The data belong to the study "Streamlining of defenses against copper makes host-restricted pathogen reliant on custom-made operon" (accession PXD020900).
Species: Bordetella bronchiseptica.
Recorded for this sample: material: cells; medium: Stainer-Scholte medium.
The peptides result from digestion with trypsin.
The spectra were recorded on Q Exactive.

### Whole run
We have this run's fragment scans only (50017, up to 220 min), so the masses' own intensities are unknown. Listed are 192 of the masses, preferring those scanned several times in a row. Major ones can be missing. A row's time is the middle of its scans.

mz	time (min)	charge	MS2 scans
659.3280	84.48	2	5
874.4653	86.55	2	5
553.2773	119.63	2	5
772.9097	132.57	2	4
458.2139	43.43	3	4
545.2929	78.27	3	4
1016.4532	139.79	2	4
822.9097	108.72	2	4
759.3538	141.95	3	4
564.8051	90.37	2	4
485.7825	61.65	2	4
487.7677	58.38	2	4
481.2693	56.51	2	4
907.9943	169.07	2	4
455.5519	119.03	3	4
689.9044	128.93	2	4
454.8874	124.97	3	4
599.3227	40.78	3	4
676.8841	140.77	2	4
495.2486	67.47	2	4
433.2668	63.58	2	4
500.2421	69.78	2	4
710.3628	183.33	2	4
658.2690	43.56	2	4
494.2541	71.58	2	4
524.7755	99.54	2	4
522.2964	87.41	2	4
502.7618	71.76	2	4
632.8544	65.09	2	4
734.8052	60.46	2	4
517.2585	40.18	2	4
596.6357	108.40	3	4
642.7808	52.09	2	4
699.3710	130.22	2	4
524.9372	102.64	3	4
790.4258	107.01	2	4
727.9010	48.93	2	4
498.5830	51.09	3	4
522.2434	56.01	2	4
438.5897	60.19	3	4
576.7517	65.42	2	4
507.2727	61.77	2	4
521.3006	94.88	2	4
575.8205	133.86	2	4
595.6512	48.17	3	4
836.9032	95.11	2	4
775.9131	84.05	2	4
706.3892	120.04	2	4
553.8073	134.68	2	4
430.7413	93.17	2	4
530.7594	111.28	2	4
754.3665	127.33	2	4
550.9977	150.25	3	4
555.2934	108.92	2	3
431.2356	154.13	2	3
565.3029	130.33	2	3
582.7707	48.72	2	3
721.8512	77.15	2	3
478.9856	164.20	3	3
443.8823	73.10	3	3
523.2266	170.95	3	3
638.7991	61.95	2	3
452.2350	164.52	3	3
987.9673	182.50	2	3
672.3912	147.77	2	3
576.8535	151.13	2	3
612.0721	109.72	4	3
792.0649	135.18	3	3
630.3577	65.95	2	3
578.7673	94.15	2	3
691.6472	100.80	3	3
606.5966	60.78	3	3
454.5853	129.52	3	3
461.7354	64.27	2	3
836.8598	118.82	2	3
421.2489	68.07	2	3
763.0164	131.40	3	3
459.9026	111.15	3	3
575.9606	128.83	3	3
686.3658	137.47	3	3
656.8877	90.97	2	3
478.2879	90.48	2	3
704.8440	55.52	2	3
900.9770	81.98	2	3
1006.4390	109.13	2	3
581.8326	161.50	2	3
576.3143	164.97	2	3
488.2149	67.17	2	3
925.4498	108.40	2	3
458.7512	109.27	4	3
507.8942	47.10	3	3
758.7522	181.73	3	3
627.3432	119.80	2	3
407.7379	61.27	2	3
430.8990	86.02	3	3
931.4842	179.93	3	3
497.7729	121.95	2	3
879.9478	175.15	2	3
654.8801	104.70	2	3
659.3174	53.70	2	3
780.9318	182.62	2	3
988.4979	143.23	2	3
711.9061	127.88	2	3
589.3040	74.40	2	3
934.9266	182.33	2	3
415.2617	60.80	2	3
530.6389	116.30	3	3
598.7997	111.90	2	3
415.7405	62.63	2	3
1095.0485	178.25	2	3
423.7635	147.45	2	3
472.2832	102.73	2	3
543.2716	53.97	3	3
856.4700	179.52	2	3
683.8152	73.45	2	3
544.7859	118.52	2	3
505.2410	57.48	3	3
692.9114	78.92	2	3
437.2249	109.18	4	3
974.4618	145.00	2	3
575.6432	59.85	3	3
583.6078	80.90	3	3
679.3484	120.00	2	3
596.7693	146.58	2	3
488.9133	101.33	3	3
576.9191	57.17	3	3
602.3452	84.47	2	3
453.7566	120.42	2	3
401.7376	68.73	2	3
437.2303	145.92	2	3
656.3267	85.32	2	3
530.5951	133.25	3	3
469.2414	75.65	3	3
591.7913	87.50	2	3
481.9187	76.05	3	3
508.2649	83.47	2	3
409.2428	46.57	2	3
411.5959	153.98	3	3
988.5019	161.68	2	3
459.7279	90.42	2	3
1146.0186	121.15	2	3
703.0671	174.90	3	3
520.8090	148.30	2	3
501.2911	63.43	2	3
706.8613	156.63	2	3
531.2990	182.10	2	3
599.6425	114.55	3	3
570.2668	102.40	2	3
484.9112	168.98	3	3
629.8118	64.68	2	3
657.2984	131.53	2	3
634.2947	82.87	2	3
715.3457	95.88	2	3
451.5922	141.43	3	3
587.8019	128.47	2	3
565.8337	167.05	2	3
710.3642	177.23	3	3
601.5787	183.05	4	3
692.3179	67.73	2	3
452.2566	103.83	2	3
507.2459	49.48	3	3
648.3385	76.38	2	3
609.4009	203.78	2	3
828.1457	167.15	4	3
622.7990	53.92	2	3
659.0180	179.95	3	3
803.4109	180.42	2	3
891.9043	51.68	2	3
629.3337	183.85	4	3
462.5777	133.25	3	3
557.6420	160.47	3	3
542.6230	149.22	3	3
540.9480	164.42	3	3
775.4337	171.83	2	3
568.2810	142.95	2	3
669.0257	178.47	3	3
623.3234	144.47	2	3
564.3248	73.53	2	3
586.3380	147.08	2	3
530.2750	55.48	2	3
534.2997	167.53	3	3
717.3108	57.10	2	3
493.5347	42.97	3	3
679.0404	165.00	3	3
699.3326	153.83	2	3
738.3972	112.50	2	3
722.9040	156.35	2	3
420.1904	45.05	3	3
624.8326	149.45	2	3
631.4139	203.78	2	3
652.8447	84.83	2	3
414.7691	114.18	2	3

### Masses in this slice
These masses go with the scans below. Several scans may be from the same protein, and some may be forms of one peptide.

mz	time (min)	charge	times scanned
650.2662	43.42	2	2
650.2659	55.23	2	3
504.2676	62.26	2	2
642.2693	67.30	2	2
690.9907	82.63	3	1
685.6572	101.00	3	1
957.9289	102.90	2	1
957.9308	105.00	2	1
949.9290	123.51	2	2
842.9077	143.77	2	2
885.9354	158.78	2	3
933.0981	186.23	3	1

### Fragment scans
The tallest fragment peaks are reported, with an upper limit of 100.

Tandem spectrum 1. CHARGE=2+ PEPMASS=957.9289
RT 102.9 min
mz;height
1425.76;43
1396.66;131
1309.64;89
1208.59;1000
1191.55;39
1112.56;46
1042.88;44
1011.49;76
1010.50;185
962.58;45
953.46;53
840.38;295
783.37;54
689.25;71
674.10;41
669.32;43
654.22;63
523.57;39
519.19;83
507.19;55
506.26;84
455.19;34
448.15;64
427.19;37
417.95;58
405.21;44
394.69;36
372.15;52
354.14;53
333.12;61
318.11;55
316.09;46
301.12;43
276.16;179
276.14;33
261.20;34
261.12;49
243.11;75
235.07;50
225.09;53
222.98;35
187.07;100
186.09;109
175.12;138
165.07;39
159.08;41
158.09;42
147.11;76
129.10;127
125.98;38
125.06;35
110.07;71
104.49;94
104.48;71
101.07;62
Peak annotations: y1 = 175.12 | y2 = 276.16 | y3 = 405.21 | y4 = 506.26 | y5 = 669.32 | y6 = 783.37 | y7 = 840.38 | y8 = 953.46 | y9 = 1010.50 | y11 = 1208.59 | y12 = 1309.64 | y13 = 1396.66 | b2 = 187.07 | b4 = 372.15 | b5 = 519.19 | y1-17 = 158.09 | y11-17 = 1191.55 | b4-18 = 354.14 | b5-64 = 455.19 | b7-18 = 689.25 | a2 = 159.08 | internal-GQ = 186.09 | internal-M(ox)S = 235.07 | internal-DGQ = 301.12 | internal-GQM(ox) = 333.12 | internal-DGQM(ox) = 448.15 | imm. Q = 101.07
Best candidate: ADGQM(ox)STPTGIGNYTETR, probability 99%
Source protein: TonB-dependent vitamin B12 receptor (L490_4280, A0ABR4RIZ5)

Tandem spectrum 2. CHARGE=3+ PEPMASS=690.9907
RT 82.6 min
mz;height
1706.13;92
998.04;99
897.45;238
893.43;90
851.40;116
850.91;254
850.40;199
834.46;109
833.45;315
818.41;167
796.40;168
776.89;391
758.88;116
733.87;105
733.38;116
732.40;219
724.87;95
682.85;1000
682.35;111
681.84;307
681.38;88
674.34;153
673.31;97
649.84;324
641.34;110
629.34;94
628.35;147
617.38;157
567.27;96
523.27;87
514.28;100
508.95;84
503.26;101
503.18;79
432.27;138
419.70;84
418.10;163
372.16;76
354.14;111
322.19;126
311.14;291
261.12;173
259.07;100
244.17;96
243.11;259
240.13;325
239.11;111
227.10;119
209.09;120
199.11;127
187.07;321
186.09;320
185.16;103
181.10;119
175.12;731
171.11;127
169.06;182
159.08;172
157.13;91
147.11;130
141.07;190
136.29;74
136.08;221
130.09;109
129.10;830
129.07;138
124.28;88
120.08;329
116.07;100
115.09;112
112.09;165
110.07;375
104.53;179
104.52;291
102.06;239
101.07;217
Relative to scan 1, the neutral mass is about 156.11 Da heavier. The peaks in common include that scan's b2, b4 and y1. Moved by the same mass: scan 1's y2 to 432.27 (y3 here).
Peak annotations: y1 = 175.12 | y3 = 432.27 | y12^2 = 682.85 | y13^2 = 733.38 | y14^2 = 776.89 | y15^2 = 850.40 | b2 = 187.07 | b4 = 372.16 | y12-17^2 = 674.34 | y13-17^2 = 724.87 | b2-18 = 169.06 | b4-18 = 354.14 | a2 = 159.08 | imm. Q = 101.07 | imm. E = 102.06 | imm. R-17 = 112.09 | imm. Y = 136.08 | y15^2 13C = 850.91
Best candidate: ADGQM(ox)STPTGIGNYTETRR, probability 90%
Source protein: TonB-dependent vitamin B12 receptor (L490_4280, A0ABR4RIZ5)

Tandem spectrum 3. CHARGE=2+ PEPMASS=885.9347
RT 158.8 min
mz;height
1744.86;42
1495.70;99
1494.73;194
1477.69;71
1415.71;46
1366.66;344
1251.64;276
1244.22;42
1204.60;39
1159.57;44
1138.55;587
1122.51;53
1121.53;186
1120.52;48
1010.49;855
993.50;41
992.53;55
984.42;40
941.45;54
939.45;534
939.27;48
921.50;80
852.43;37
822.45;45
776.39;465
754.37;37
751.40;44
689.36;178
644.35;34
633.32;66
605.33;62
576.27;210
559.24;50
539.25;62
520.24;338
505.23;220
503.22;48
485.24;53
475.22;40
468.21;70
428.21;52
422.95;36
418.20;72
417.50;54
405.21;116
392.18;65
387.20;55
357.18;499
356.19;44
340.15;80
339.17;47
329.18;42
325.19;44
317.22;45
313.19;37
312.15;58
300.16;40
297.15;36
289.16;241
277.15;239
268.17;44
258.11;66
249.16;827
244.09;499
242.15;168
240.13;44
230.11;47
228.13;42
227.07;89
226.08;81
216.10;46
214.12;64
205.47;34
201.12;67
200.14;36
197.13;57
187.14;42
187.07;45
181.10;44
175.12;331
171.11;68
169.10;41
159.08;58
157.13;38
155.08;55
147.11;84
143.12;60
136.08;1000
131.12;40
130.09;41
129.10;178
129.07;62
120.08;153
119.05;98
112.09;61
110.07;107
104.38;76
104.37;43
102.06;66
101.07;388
Peak annotations: y1 = 175.12 | y2 = 289.16 | y3 = 418.20 | y4 = 505.23 | y5 = 576.27 | y6 = 689.36 | y7 = 776.39 | y8 = 939.45 | y9 = 1010.49 | y10 = 1138.55 | y11 = 1251.64 | y12 = 1366.66 | b2 = 277.15 | b3 = 405.21 | b4 = 520.24 | b5 = 633.32 | y5-17 = 559.24 | y10-18 = 1120.52 | y10-17 = 1121.53 | y13-17 = 1477.69 | b3-18 = 387.20 | b4-17 = 503.22 | a2 = 249.16 | a5 = 605.33 | internal-AS = 159.08 | internal-SL = 201.12 | internal-QD-28 = 216.10 | internal-IQ = 242.15 | internal-QD = 244.09 | internal-LQA = 313.19 | internal-IQD = 357.18 | internal-DLQA = 428.21 | internal-QDLQ = 485.24 | imm. Q = 101.07 | imm. E = 102.06 | imm. R-17 = 112.09 | imm. Y = 136.08
Best candidate: YIQDLQAYSLASENR, probability 99%
Source protein: TonB-dependent vitamin B12 receptor (L490_4280, A0ABR4RIZ5)

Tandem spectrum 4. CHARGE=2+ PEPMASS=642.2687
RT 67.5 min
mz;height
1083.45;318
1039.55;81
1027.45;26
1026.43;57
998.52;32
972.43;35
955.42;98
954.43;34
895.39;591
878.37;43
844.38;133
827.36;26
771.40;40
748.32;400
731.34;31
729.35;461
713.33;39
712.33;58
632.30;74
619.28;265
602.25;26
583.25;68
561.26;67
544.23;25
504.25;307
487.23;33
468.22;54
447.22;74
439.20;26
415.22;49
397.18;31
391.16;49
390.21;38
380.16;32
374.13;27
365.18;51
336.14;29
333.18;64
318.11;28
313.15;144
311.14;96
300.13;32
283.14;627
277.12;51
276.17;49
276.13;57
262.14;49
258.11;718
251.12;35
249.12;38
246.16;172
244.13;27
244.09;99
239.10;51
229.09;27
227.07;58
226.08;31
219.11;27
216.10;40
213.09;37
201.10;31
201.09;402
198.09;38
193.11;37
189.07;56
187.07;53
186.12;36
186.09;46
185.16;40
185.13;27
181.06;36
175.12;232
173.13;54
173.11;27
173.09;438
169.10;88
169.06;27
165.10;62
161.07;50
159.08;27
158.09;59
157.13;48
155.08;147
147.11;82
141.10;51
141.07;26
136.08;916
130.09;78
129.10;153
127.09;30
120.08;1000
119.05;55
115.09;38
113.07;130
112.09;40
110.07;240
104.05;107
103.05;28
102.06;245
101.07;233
Peak annotations: y1 = 175.12 | y2 = 276.17 | y3 = 390.21 | y4 = 504.25 | y5 = 619.28 | y6 = 748.32 | y7 = 895.39 | y8 = 1026.43 | y9 = 1083.45 | b2 = 201.09 | b3 = 258.11 | y1-17 = 158.09 | y4-17 = 487.23 | y7-17 = 878.37 | y7-18^2 = 439.20 | a2 = 173.09 | internal-EG-28 = 159.08 | internal-GM-28 = 161.07 | internal-EG-18 = 169.06 | internal-EG = 187.07 | internal-GM = 189.07 | internal-NT-18 = 198.09 | internal-NT = 216.10 | internal-NN = 229.09 | internal-FE-28 = 249.12 | internal-FE = 277.12 | internal-EGM = 318.11 | internal-GMF = 336.14 | imm. E = 102.06 | imm. M = 104.05 | imm. R-17 = 112.09 | imm. F = 120.08
Best candidate: AEGMFEDNNTR, probability 99%
Source protein: TonB-dependent vitamin B12 receptor (L490_4280, A0ABR4RIZ5)
Probably mixed in: YFQDPANNADK, 2+, precursor 641.79. Ions: y1 = 147.11 | y2 = 262.14 | b2 = 311.14 | y3 = 333.18 | y4 = 447.22 | y5 = 561.26 | y6 = 632.30 | y7 = 729.35 | y8 = 844.38

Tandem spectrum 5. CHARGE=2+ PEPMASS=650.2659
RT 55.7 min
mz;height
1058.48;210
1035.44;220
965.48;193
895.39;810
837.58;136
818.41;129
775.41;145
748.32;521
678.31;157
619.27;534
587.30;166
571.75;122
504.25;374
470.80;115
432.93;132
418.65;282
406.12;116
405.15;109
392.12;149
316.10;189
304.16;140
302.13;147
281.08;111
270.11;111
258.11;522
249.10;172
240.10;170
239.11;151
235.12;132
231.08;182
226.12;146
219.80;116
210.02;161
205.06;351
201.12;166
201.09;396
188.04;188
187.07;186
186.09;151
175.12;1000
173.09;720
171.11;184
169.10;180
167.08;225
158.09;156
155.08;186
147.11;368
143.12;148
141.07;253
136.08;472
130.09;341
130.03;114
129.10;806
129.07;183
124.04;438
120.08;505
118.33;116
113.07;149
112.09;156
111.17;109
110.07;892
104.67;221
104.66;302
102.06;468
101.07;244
Against scan 4, the neutral mass is about 15.99 Da heavier. Shared peaks include scan 4's b2, b3, y1, y4, y5, y6 and y7.
Peak annotations: y1 = 175.12 | y4 = 504.25 | y5 = 619.27 | y6 = 748.32 | y7 = 895.39 | b2 = 201.09 | b3 = 258.11 | b4 = 405.15 | y1-17 = 158.09 | y9-64 = 1035.44 | b3-18 = 240.10 | a2 = 173.09 | imm. E = 102.06 | imm. R-17 = 112.09 | imm. F = 120.08
Best candidate: AEGM(ox)FEDNNTR, probability 99%
Source protein: TonB-dependent vitamin B12 receptor (L490_4280, A0ABR4RIZ5)

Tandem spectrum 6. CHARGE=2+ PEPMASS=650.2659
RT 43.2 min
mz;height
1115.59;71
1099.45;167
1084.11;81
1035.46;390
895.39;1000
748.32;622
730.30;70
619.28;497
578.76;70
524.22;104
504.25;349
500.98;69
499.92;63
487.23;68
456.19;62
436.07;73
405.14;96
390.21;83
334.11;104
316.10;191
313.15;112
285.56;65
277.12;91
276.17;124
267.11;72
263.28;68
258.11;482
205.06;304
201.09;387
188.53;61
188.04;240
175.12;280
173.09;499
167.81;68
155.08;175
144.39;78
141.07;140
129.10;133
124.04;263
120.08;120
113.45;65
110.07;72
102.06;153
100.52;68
The same precursor as scan 5, but 13 min earlier. Shared peaks include that scan's b2, b3, b4, y1, y4, y5, y6 and y7.
Peak annotations: y1 = 175.12 | y2 = 276.17 | y3 = 390.21 | y4 = 504.25 | y5 = 619.28 | y6 = 748.32 | y7 = 895.39 | y9 = 1099.45 | b2 = 201.09 | b3 = 258.11 | b4 = 405.14 | y4-17 = 487.23 | a2 = 173.09 | internal-GM(ox) = 205.06 | internal-FE = 277.12 | internal-EGM(ox)-18 = 316.10 | internal-EGM(ox) = 334.11 | imm. E = 102.06 | imm. F = 120.08
Best candidate: AEGM(ox)FEDNNTR, probability 99%
Source protein: TonB-dependent vitamin B12 receptor (L490_4280, A0ABR4RIZ5)

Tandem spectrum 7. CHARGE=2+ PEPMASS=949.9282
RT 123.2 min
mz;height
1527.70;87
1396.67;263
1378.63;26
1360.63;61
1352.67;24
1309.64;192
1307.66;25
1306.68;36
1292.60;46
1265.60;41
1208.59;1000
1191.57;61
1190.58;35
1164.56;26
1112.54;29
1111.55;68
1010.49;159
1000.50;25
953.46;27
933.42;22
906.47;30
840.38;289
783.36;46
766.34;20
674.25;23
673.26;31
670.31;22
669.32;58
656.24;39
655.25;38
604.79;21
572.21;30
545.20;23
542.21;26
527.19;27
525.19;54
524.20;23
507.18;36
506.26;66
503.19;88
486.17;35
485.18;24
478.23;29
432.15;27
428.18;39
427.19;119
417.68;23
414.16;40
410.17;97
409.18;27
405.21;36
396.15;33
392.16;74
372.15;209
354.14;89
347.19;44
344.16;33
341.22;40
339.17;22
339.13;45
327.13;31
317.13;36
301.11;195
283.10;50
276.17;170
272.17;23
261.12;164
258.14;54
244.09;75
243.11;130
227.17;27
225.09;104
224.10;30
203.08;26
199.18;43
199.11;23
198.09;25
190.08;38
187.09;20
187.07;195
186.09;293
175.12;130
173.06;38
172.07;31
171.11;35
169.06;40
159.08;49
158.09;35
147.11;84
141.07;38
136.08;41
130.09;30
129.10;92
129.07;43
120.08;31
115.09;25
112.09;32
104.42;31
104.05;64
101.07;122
Relative to scan 1, this peptide measures about 16.00 Da lighter. Shared peaks include that scan's y5, y6, y7, y8, y9, y11, y12 and y13. Moved by the same mass: scan 1's b5 to 503.19.
Peak annotations: y1 = 175.12 | y2 = 276.17 | y3 = 405.21 | y4 = 506.26 | y5 = 669.32 | y6 = 783.36 | y7 = 840.38 | y8 = 953.46 | y9 = 1010.49 | y10 = 1111.55 | y11 = 1208.59 | y11^2 = 604.79 | y12 = 1309.64 | y13 = 1396.67 | y14 = 1527.70 | b2 = 187.07 | b3 = 244.09 | b4 = 372.15 | b5 = 503.19 | y1-17 = 158.09 | y6-17 = 766.34 | y11-18 = 1190.58 | y11-17 = 1191.57 | y12-17 = 1292.60 | b2-18 = 169.06 | b4-18 = 354.14 | b5-18 = 485.18 | b5-17 = 486.17 | b6-18 = 572.21 | b7-18 = 673.26 | b7-17 = 674.25 | a2 = 159.08 | a4 = 344.16 | internal-GI = 171.11 | internal-GN = 172.07 | internal-DG = 173.06 | internal-GQ = 186.09 | internal-TP = 199.11 | internal-DGQ = 301.11 | internal-GQM = 317.13 | internal-DGQM = 432.15 | imm. Q = 101.07 | imm. M = 104.05 | imm. R-17 = 112.09 | imm. Y = 136.08
Best candidate: ADGQMSTPTGIGNYTETR, probability 99%
Source protein: TonB-dependent vitamin B12 receptor (L490_4280, A0ABR4RIZ5)

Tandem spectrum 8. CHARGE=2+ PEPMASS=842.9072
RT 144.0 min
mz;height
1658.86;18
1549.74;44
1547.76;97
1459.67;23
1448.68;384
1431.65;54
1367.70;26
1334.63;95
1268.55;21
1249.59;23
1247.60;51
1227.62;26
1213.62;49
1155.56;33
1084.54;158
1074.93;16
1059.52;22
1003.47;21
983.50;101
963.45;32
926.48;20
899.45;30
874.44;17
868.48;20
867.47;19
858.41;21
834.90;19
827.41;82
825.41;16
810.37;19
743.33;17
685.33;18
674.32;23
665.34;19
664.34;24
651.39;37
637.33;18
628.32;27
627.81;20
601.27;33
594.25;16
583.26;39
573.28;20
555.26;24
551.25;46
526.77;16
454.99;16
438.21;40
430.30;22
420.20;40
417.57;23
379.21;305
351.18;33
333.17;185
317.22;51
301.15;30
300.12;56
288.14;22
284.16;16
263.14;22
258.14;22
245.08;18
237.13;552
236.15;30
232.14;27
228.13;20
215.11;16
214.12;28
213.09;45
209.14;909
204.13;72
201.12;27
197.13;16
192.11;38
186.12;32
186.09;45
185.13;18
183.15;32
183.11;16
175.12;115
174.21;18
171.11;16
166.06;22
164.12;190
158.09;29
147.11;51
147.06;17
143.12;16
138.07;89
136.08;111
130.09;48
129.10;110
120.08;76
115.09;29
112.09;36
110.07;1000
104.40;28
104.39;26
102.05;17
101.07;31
Peak annotations: y1 = 175.12 | y2 = 232.14 | y3 = 379.21 | y5 = 551.25 | y6 = 664.34 | y7 = 827.41 | y8 = 926.48 | y9 = 983.50 | y10 = 1084.54 | y11 = 1247.60 | y12 = 1334.63 | y13 = 1448.68 | y14 = 1547.76 | b2 = 237.13 | b3 = 351.18 | b4 = 438.21 | b5 = 601.27 | b8 = 858.41 | y1-17 = 158.09 | y2-17 = 215.11 | y7-17 = 810.37 | y13-17 = 1431.65 | b3-18 = 333.17 | b4-18 = 420.20 | b5-18 = 583.26 | b9-18 = 1003.47 | a2 = 209.14 | a5 = 573.28 | internal-LG-28 = 143.12 | internal-LG = 171.11 | internal-VN-28 = 186.12 | internal-VN = 214.12 | internal-TGV = 258.14 | internal-VY = 263.14 | internal-VNS = 301.15 | imm. H = 110.07 | imm. R-17 = 112.09 | imm. F = 120.08 | imm. Y = 136.08
Best candidate: HVNSYTGVYLGDFGR, probability 99%
Source protein: TonB-dependent vitamin B12 receptor (L490_4280, A0ABR4RIZ5)

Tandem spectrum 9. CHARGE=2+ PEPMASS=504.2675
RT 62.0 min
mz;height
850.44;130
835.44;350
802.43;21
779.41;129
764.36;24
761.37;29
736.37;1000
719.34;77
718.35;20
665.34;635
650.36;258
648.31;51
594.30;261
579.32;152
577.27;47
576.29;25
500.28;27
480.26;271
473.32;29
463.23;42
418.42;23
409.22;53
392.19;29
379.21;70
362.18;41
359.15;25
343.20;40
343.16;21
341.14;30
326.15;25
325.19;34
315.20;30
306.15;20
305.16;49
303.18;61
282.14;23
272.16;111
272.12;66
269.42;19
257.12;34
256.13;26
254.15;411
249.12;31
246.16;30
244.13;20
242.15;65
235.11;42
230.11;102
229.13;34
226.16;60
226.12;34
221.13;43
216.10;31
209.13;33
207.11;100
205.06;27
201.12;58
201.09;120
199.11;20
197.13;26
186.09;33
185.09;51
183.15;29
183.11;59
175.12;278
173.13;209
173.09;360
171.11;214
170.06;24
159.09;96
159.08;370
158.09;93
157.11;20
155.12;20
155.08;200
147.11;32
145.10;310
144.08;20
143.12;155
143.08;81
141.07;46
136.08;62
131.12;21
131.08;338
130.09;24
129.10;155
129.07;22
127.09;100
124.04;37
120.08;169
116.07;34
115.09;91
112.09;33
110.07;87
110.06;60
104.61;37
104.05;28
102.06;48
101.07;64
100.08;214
Peak annotations: y1 = 175.12 | y3 = 379.21 | y4 = 480.26 | y5 = 594.30 | y6 = 665.34 | y7 = 736.37 | y8 = 835.44 | b2 = 173.09 | b3 = 272.16 | b4 = 343.20 | y1-18 = 157.11 | y1-17 = 158.09 | y2-17 = 305.16 | y3-17 = 362.18 | y4-17 = 463.23 | y5-18 = 576.29 | y5-17 = 577.27 | y6-17 = 648.31 | y7-17 = 719.34 | y8-18^2 = 409.22 | b2-18 = 155.08 | b3-18 = 254.15 | b4-18 = 325.19 | a2 = 145.10 | a4 = 315.20 | internal-AA-28 = 115.09 | internal-AA = 143.08 | internal-VA-28 = 143.12 | internal-VA = 171.11 | internal-TV-28 = 173.13 | internal-TV-18 = 183.11 | internal-AN = 186.09 | internal-TV = 201.12 | internal-NT = 216.10 | internal-VAA = 242.15 | internal-AAN = 257.12 | internal-TGF = 306.15 | imm. R-17 = 112.09 | imm. F = 120.08
Best candidate: ATVAANTGFR, probability 99%
Source protein: TonB-dependent vitamin B12 receptor (L490_4280, A0ABR4RIZ5)
Probably mixed in: SAAEAVAYAR, 2+, precursor 504.76. Ions: b2 = 159.08 | b3 = 230.11 | y2 = 246.16 | b4 = 359.15 | y5 = 579.32 | y6 = 650.36 | y7 = 779.41 | y8 = 850.44

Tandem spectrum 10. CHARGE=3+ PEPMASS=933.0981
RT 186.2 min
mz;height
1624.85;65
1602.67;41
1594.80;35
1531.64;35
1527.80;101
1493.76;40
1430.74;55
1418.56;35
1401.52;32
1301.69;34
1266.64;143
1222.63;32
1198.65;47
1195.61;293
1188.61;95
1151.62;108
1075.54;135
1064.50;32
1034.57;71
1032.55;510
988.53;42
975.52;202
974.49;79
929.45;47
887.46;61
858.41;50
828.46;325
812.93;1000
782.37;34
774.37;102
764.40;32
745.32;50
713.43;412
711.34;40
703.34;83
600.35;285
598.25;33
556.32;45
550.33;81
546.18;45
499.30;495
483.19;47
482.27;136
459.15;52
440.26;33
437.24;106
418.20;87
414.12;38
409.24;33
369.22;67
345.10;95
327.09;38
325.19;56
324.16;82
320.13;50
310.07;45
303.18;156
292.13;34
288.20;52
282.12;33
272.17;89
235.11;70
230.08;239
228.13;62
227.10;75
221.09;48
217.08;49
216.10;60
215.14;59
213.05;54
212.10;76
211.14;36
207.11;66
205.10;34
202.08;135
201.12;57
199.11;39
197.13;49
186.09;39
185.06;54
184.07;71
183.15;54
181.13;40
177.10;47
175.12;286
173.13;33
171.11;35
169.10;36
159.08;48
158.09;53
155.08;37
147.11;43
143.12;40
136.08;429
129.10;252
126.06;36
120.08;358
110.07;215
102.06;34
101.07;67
Peak annotations: y1 = 175.12 | y2 = 288.20 | y4 = 499.30 | y5 = 600.35 | y6 = 713.43 | y7 = 828.46 | y8 = 975.52 | y9 = 1032.55 | y10 = 1195.61 | y11 = 1266.64 | y14 = 1493.76 | b2 = 230.08 | b3 = 345.10 | b4 = 459.15 | b5 = 546.18 | b14 = 1418.56 | b15 = 1531.64 | b16 = 1602.67 | y1-17 = 158.09 | y4-17 = 482.27 | b2-17 = 213.05 | b3-18 = 327.09 | b14-17 = 1401.52 | a2 = 202.08 | internal-GL-28 = 143.12 | internal-TG = 159.08 | internal-GL = 171.11 | internal-FG-28 = 177.10 | internal-LT-18 = 197.13 | internal-TP = 199.11 | internal-FG = 205.10 | internal-AY-28 = 207.11 | internal-PN = 212.10 | internal-LT = 215.14 | internal-SQ = 216.10 | internal-YG = 221.09 | internal-NL = 228.13 | internal-AY = 235.11 | internal-GSH = 282.12 | internal-FGS = 292.13 | internal-GFD = 320.13 | internal-PNL = 325.19 | imm. Q = 101.07 | imm. H = 110.07 | imm. F = 120.08 | imm. Y = 136.08
Best candidate: NDDNSQFGSHTTGGLAYGFDLTPNLR, probability 99%
Source protein: TonB-dependent vitamin B12 receptor (L490_4280, A0ABR4RIZ5)

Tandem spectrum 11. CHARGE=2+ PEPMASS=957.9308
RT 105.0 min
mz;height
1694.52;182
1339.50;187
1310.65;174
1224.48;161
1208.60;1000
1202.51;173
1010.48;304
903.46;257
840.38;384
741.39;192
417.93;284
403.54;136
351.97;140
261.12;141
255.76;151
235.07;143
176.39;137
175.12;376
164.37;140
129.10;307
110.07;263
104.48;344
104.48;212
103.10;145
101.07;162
The same precursor as scan 1, but 2 min later. The peaks in common include scan 1's y1, y7, y9 and y11.
Peak annotations: y1 = 175.12 | y7 = 840.38 | y9 = 1010.48 | y11 = 1208.60 | imm. Q = 101.07
Best candidate: ADGQM(ox)STPTGIGNYTETR, probability 60% or anything else, probability 40%
Source protein: TonB-dependent vitamin B12 receptor (L490_4280, A0ABR4RIZ5), if the peptide is right

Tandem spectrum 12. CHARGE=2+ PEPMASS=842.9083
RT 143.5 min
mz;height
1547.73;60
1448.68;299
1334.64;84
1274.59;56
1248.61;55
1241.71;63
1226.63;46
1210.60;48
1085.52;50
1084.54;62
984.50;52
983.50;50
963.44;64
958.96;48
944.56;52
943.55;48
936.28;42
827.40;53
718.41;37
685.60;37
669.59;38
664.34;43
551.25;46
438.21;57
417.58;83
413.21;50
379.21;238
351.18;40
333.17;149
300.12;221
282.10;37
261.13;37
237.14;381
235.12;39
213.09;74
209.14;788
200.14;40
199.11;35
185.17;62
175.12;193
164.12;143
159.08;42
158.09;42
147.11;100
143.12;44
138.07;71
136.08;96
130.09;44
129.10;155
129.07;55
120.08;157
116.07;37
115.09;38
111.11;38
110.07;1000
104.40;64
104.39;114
The same precursor as scan 8. Recurring here: that scan's y5, y6, y7, y9, y10, y12, y13 and y14.
Peak annotations: y1 = 175.12 | y3 = 379.21 | y5 = 551.25 | y6 = 664.34 | y7 = 827.40 | y9 = 983.50 | y10 = 1084.54 | y12 = 1334.64 | y13 = 1448.68 | y14 = 1547.73 | b2 = 237.14 | b3 = 351.18 | b4 = 438.21 | y1-17 = 158.09 | b3-18 = 333.17 | a2 = 209.14 | internal-TG = 159.08 | imm. H = 110.07 | imm. F = 120.08 | imm. Y = 136.08 | y9 13C = 984.50
Best candidate: HVNSYTGVYLGDFGR, probability 99%
Source protein: TonB-dependent vitamin B12 receptor (L490_4280, A0ABR4RIZ5)

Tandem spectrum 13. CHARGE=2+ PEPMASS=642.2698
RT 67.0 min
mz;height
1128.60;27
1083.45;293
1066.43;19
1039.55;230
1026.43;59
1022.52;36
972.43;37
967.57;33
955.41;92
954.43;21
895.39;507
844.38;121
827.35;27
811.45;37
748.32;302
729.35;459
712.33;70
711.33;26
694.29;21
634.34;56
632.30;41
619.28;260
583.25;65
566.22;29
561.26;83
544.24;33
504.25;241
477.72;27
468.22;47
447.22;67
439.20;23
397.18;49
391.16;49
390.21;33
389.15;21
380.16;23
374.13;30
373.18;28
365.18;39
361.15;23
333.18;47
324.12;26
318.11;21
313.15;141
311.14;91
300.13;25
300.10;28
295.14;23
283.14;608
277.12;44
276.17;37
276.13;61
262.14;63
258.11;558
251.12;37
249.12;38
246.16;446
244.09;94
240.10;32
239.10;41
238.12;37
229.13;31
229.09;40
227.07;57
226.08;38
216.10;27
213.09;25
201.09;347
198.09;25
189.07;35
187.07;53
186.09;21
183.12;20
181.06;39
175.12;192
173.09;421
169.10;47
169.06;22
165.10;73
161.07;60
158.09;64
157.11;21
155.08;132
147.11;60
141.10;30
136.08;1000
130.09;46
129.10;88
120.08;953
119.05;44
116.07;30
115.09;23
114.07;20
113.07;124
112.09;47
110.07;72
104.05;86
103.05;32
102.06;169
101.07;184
Same precursor as scan 4. Recurring here: that scan's y2, y3, y4, y5, y6, y7, y8 and y9.
Peak annotations: y1 = 175.12 | y2 = 276.17 | y3 = 390.21 | y4 = 504.25 | y5 = 619.28 | y6 = 748.32 | y7 = 895.39 | y8 = 1026.43 | y9 = 1083.45 | b2 = 201.09 | b3 = 258.11 | b4 = 389.15 | y1-18 = 157.11 | y1-17 = 158.09 | y3-17 = 373.18 | y7-18^2 = 439.20 | y9-17 = 1066.43 | b3-18 = 240.10 | a2 = 173.09 | a4 = 361.15 | internal-GM-28 = 161.07 | internal-EG-18 = 169.06 | internal-EG = 187.07 | internal-GM = 189.07 | internal-NT-18 = 198.09 | internal-NT = 216.10 | internal-NN = 229.09 | internal-EGM-18 = 300.10 | internal-EGM = 318.11 | imm. E = 102.06 | imm. M = 104.05 | imm. R-17 = 112.09 | imm. F = 120.08
Best candidate: AEGMFEDNNTR, probability 99%
Source protein: TonB-dependent vitamin B12 receptor (L490_4280, A0ABR4RIZ5)
Probably mixed in: YFQDPANNADK, 2+, precursor 641.79. Ions: y1 = 147.11 | y2 = 262.14 | b2 = 311.14 | y3 = 333.18 | y4 = 447.22 | y5 = 561.26 | y6 = 632.30 | y7 = 729.35 | y8 = 844.38 | y9 = 972.43

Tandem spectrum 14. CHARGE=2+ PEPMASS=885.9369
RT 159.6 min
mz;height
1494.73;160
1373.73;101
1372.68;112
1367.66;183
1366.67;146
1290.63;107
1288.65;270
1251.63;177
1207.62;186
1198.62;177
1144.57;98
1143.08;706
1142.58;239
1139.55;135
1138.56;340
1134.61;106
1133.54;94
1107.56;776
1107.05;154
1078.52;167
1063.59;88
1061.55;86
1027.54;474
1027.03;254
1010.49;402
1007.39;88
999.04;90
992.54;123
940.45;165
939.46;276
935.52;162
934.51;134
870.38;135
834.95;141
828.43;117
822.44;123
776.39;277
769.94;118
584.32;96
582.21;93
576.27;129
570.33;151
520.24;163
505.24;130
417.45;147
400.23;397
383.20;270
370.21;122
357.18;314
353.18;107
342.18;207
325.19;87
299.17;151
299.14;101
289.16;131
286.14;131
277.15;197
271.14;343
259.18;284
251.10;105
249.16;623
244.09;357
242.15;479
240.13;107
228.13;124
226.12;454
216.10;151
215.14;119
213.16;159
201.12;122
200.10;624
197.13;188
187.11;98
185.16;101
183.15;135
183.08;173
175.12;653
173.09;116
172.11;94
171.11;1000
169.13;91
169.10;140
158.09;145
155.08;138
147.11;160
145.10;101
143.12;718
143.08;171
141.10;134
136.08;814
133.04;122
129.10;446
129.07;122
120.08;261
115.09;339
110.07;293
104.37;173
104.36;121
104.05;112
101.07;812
Same precursor as scan 3. The peaks in common include scan 3's y4, y5, y7, y8, y9, y10, y11 and y12.
Peak annotations: y1 = 175.12 | y2 = 289.16 | y4 = 505.24 | y5 = 576.27 | y7 = 776.39 | y8 = 939.46 | y9 = 1010.49 | y10 = 1138.56 | y11 = 1251.63 | y12 = 1366.67 | y13 = 1494.73 | b2 = 277.15 | b4 = 520.24 | y1-17 = 158.09 | a2 = 249.16 | internal-IQD = 357.18 | imm. Q = 101.07 | imm. Y = 136.08 | y12 13C = 1367.66
Best candidate: YIQDLQAYSLASENR, probability 99%
Source protein: TonB-dependent vitamin B12 receptor (L490_4280, A0ABR4RIZ5)

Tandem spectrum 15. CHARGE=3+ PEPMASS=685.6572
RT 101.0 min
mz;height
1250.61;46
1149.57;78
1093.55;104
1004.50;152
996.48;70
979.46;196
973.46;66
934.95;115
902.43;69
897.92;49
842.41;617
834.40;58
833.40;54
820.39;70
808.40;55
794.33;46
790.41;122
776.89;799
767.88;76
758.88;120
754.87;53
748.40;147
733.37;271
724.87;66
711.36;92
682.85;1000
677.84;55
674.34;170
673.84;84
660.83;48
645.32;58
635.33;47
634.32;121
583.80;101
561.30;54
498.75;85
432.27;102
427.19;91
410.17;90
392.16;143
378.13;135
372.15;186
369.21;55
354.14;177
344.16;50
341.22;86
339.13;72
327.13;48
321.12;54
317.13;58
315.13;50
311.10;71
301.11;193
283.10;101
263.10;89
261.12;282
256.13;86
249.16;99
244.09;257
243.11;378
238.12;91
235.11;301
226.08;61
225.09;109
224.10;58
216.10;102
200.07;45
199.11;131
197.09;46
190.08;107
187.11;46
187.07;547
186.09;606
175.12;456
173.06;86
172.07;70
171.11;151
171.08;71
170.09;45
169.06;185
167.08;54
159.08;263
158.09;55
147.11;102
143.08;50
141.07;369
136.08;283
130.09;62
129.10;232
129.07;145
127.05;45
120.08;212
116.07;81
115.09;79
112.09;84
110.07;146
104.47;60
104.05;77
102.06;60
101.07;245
Against scan 2, this peptide measures about 16.00 Da lighter. Recurring here: that scan's b2, b4, y1, y3, y12^2, y13^2 and y14^2. Moved by the same mass, divided by the ion's charge: scan 2's y15^2 to 842.41.
Peak annotations: y1 = 175.12 | y3 = 432.27 | y8 = 996.48 | y8^2 = 498.75 | y10^2 = 583.80 | y11^2 = 634.32 | y12^2 = 682.85 | y13^2 = 733.37 | y14^2 = 776.89 | y15^2 = 842.41 | y17^2 = 934.95 | b2 = 187.07 | b3 = 244.09 | b4 = 372.15 | y1-17 = 158.09 | y6-17 = 808.40 | y8-17 = 979.46 | y10-17 = 1149.57 | y11-17 = 1250.61 | y12-18^2 = 673.84 | y12-17^2 = 674.34 | y13-17^2 = 724.87 | y14-18^2 = 767.88 | y15-18^2 = 833.40 | y16-17^2 = 897.92 | b2-18 = 169.06 | b3-18 = 226.08 | b4-18 = 354.14 | a2 = 159.08 | a3 = 216.10 | a4 = 344.16 | internal-GI = 171.11 | internal-GN = 172.07 | internal-DG = 173.06 | internal-GQ = 186.09 | internal-TP = 199.11 | internal-PTG-18 = 238.12 | internal-PTG = 256.13 | internal-DGQ = 301.11 | internal-GQM = 317.13 | internal-PTGI = 369.21 | imm. Q = 101.07 | imm. E = 102.06 | imm. M = 104.05 | imm. R-17 = 112.09 | imm. Y = 136.08
Best candidate: ADGQMSTPTGIGNYTETRR, probability 99%
Source protein: TonB-dependent vitamin B12 receptor (L490_4280, A0ABR4RIZ5)

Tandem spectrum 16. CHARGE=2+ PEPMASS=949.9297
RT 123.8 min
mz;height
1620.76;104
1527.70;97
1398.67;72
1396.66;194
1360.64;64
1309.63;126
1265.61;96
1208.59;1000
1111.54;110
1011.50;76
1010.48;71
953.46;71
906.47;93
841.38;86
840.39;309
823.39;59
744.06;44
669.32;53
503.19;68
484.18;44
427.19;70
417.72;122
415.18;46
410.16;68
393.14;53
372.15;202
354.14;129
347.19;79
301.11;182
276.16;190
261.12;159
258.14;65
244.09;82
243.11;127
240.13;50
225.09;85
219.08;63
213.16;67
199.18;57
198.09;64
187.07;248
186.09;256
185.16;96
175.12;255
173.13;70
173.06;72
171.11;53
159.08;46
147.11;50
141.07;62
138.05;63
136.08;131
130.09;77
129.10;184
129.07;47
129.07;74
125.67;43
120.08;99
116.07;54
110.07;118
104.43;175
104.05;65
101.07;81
Same precursor as scan 7. The peaks in common include scan 7's y7, y8, y9, y10, y11, y12, y13 and y14.
Peak annotations: y1 = 175.12 | y2 = 276.16 | y5 = 669.32 | y7 = 840.39 | y8 = 953.46 | y9 = 1010.48 | y10 = 1111.54 | y11 = 1208.59 | y12 = 1309.63 | y13 = 1396.66 | y14 = 1527.70 | b2 = 187.07 | b3 = 244.09 | b4 = 372.15 | b5 = 503.19 | b4-18 = 354.14 | a2 = 159.08 | internal-GI = 171.11 | internal-DG = 173.06 | internal-GQ = 186.09 | internal-MS = 219.08 | internal-DGQ = 301.11 | imm. Q = 101.07 | imm. M = 104.05 | imm. Y = 136.08
Best candidate: ADGQMSTPTGIGNYTETR, probability 99%
Source protein: TonB-dependent vitamin B12 receptor (L490_4280, A0ABR4RIZ5)

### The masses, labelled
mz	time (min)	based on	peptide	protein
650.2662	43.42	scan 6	AEGM(ox)FEDNNTR	TonB-dependent vitamin B12 receptor (A0ABR4RIZ5)
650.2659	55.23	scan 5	AEGM(ox)FEDNNTR	TonB-dependent vitamin B12 receptor (A0ABR4RIZ5)
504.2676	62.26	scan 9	ATVAANTGFR	TonB-dependent vitamin B12 receptor (A0ABR4RIZ5)
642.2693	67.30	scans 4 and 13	AEGMFEDNNTR	TonB-dependent vitamin B12 receptor (A0ABR4RIZ5)
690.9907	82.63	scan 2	ADGQM(ox)STPTGIGNYTETRR	TonB-dependent vitamin B12 receptor (A0ABR4RIZ5)
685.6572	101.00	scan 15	ADGQMSTPTGIGNYTETRR	TonB-dependent vitamin B12 receptor (A0ABR4RIZ5)
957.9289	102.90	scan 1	ADGQM(ox)STPTGIGNYTETR	TonB-dependent vitamin B12 receptor (A0ABR4RIZ5)
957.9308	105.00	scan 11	ADGQM(ox)STPTGIGNYTETR (uncertain)	TonB-dependent vitamin B12 receptor (A0ABR4RIZ5), if the peptide is right
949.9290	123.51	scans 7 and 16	ADGQMSTPTGIGNYTETR	TonB-dependent vitamin B12 receptor (A0ABR4RIZ5)
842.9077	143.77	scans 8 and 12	HVNSYTGVYLGDFGR	TonB-dependent vitamin B12 receptor (A0ABR4RIZ5)
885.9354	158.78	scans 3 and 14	YIQDLQAYSLASENR	TonB-dependent vitamin B12 receptor (A0ABR4RIZ5)
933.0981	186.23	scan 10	NDDNSQFGSHTTGGLAYGFDLTPNLR	TonB-dependent vitamin B12 receptor (A0ABR4RIZ5)

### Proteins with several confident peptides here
- Scans 1, 2, 3, 4, 5, 6, 7, 8, 9, 10, 12, 13, 14, 15 and 16: 7 peptides of TonB-dependent vitamin B12 receptor (L490_4280, A0ABR4RIZ5). These scans cover residues 253-267, 289-299, 332-365 and 374-409 of its 611 residues. Scan 11 may belong here too.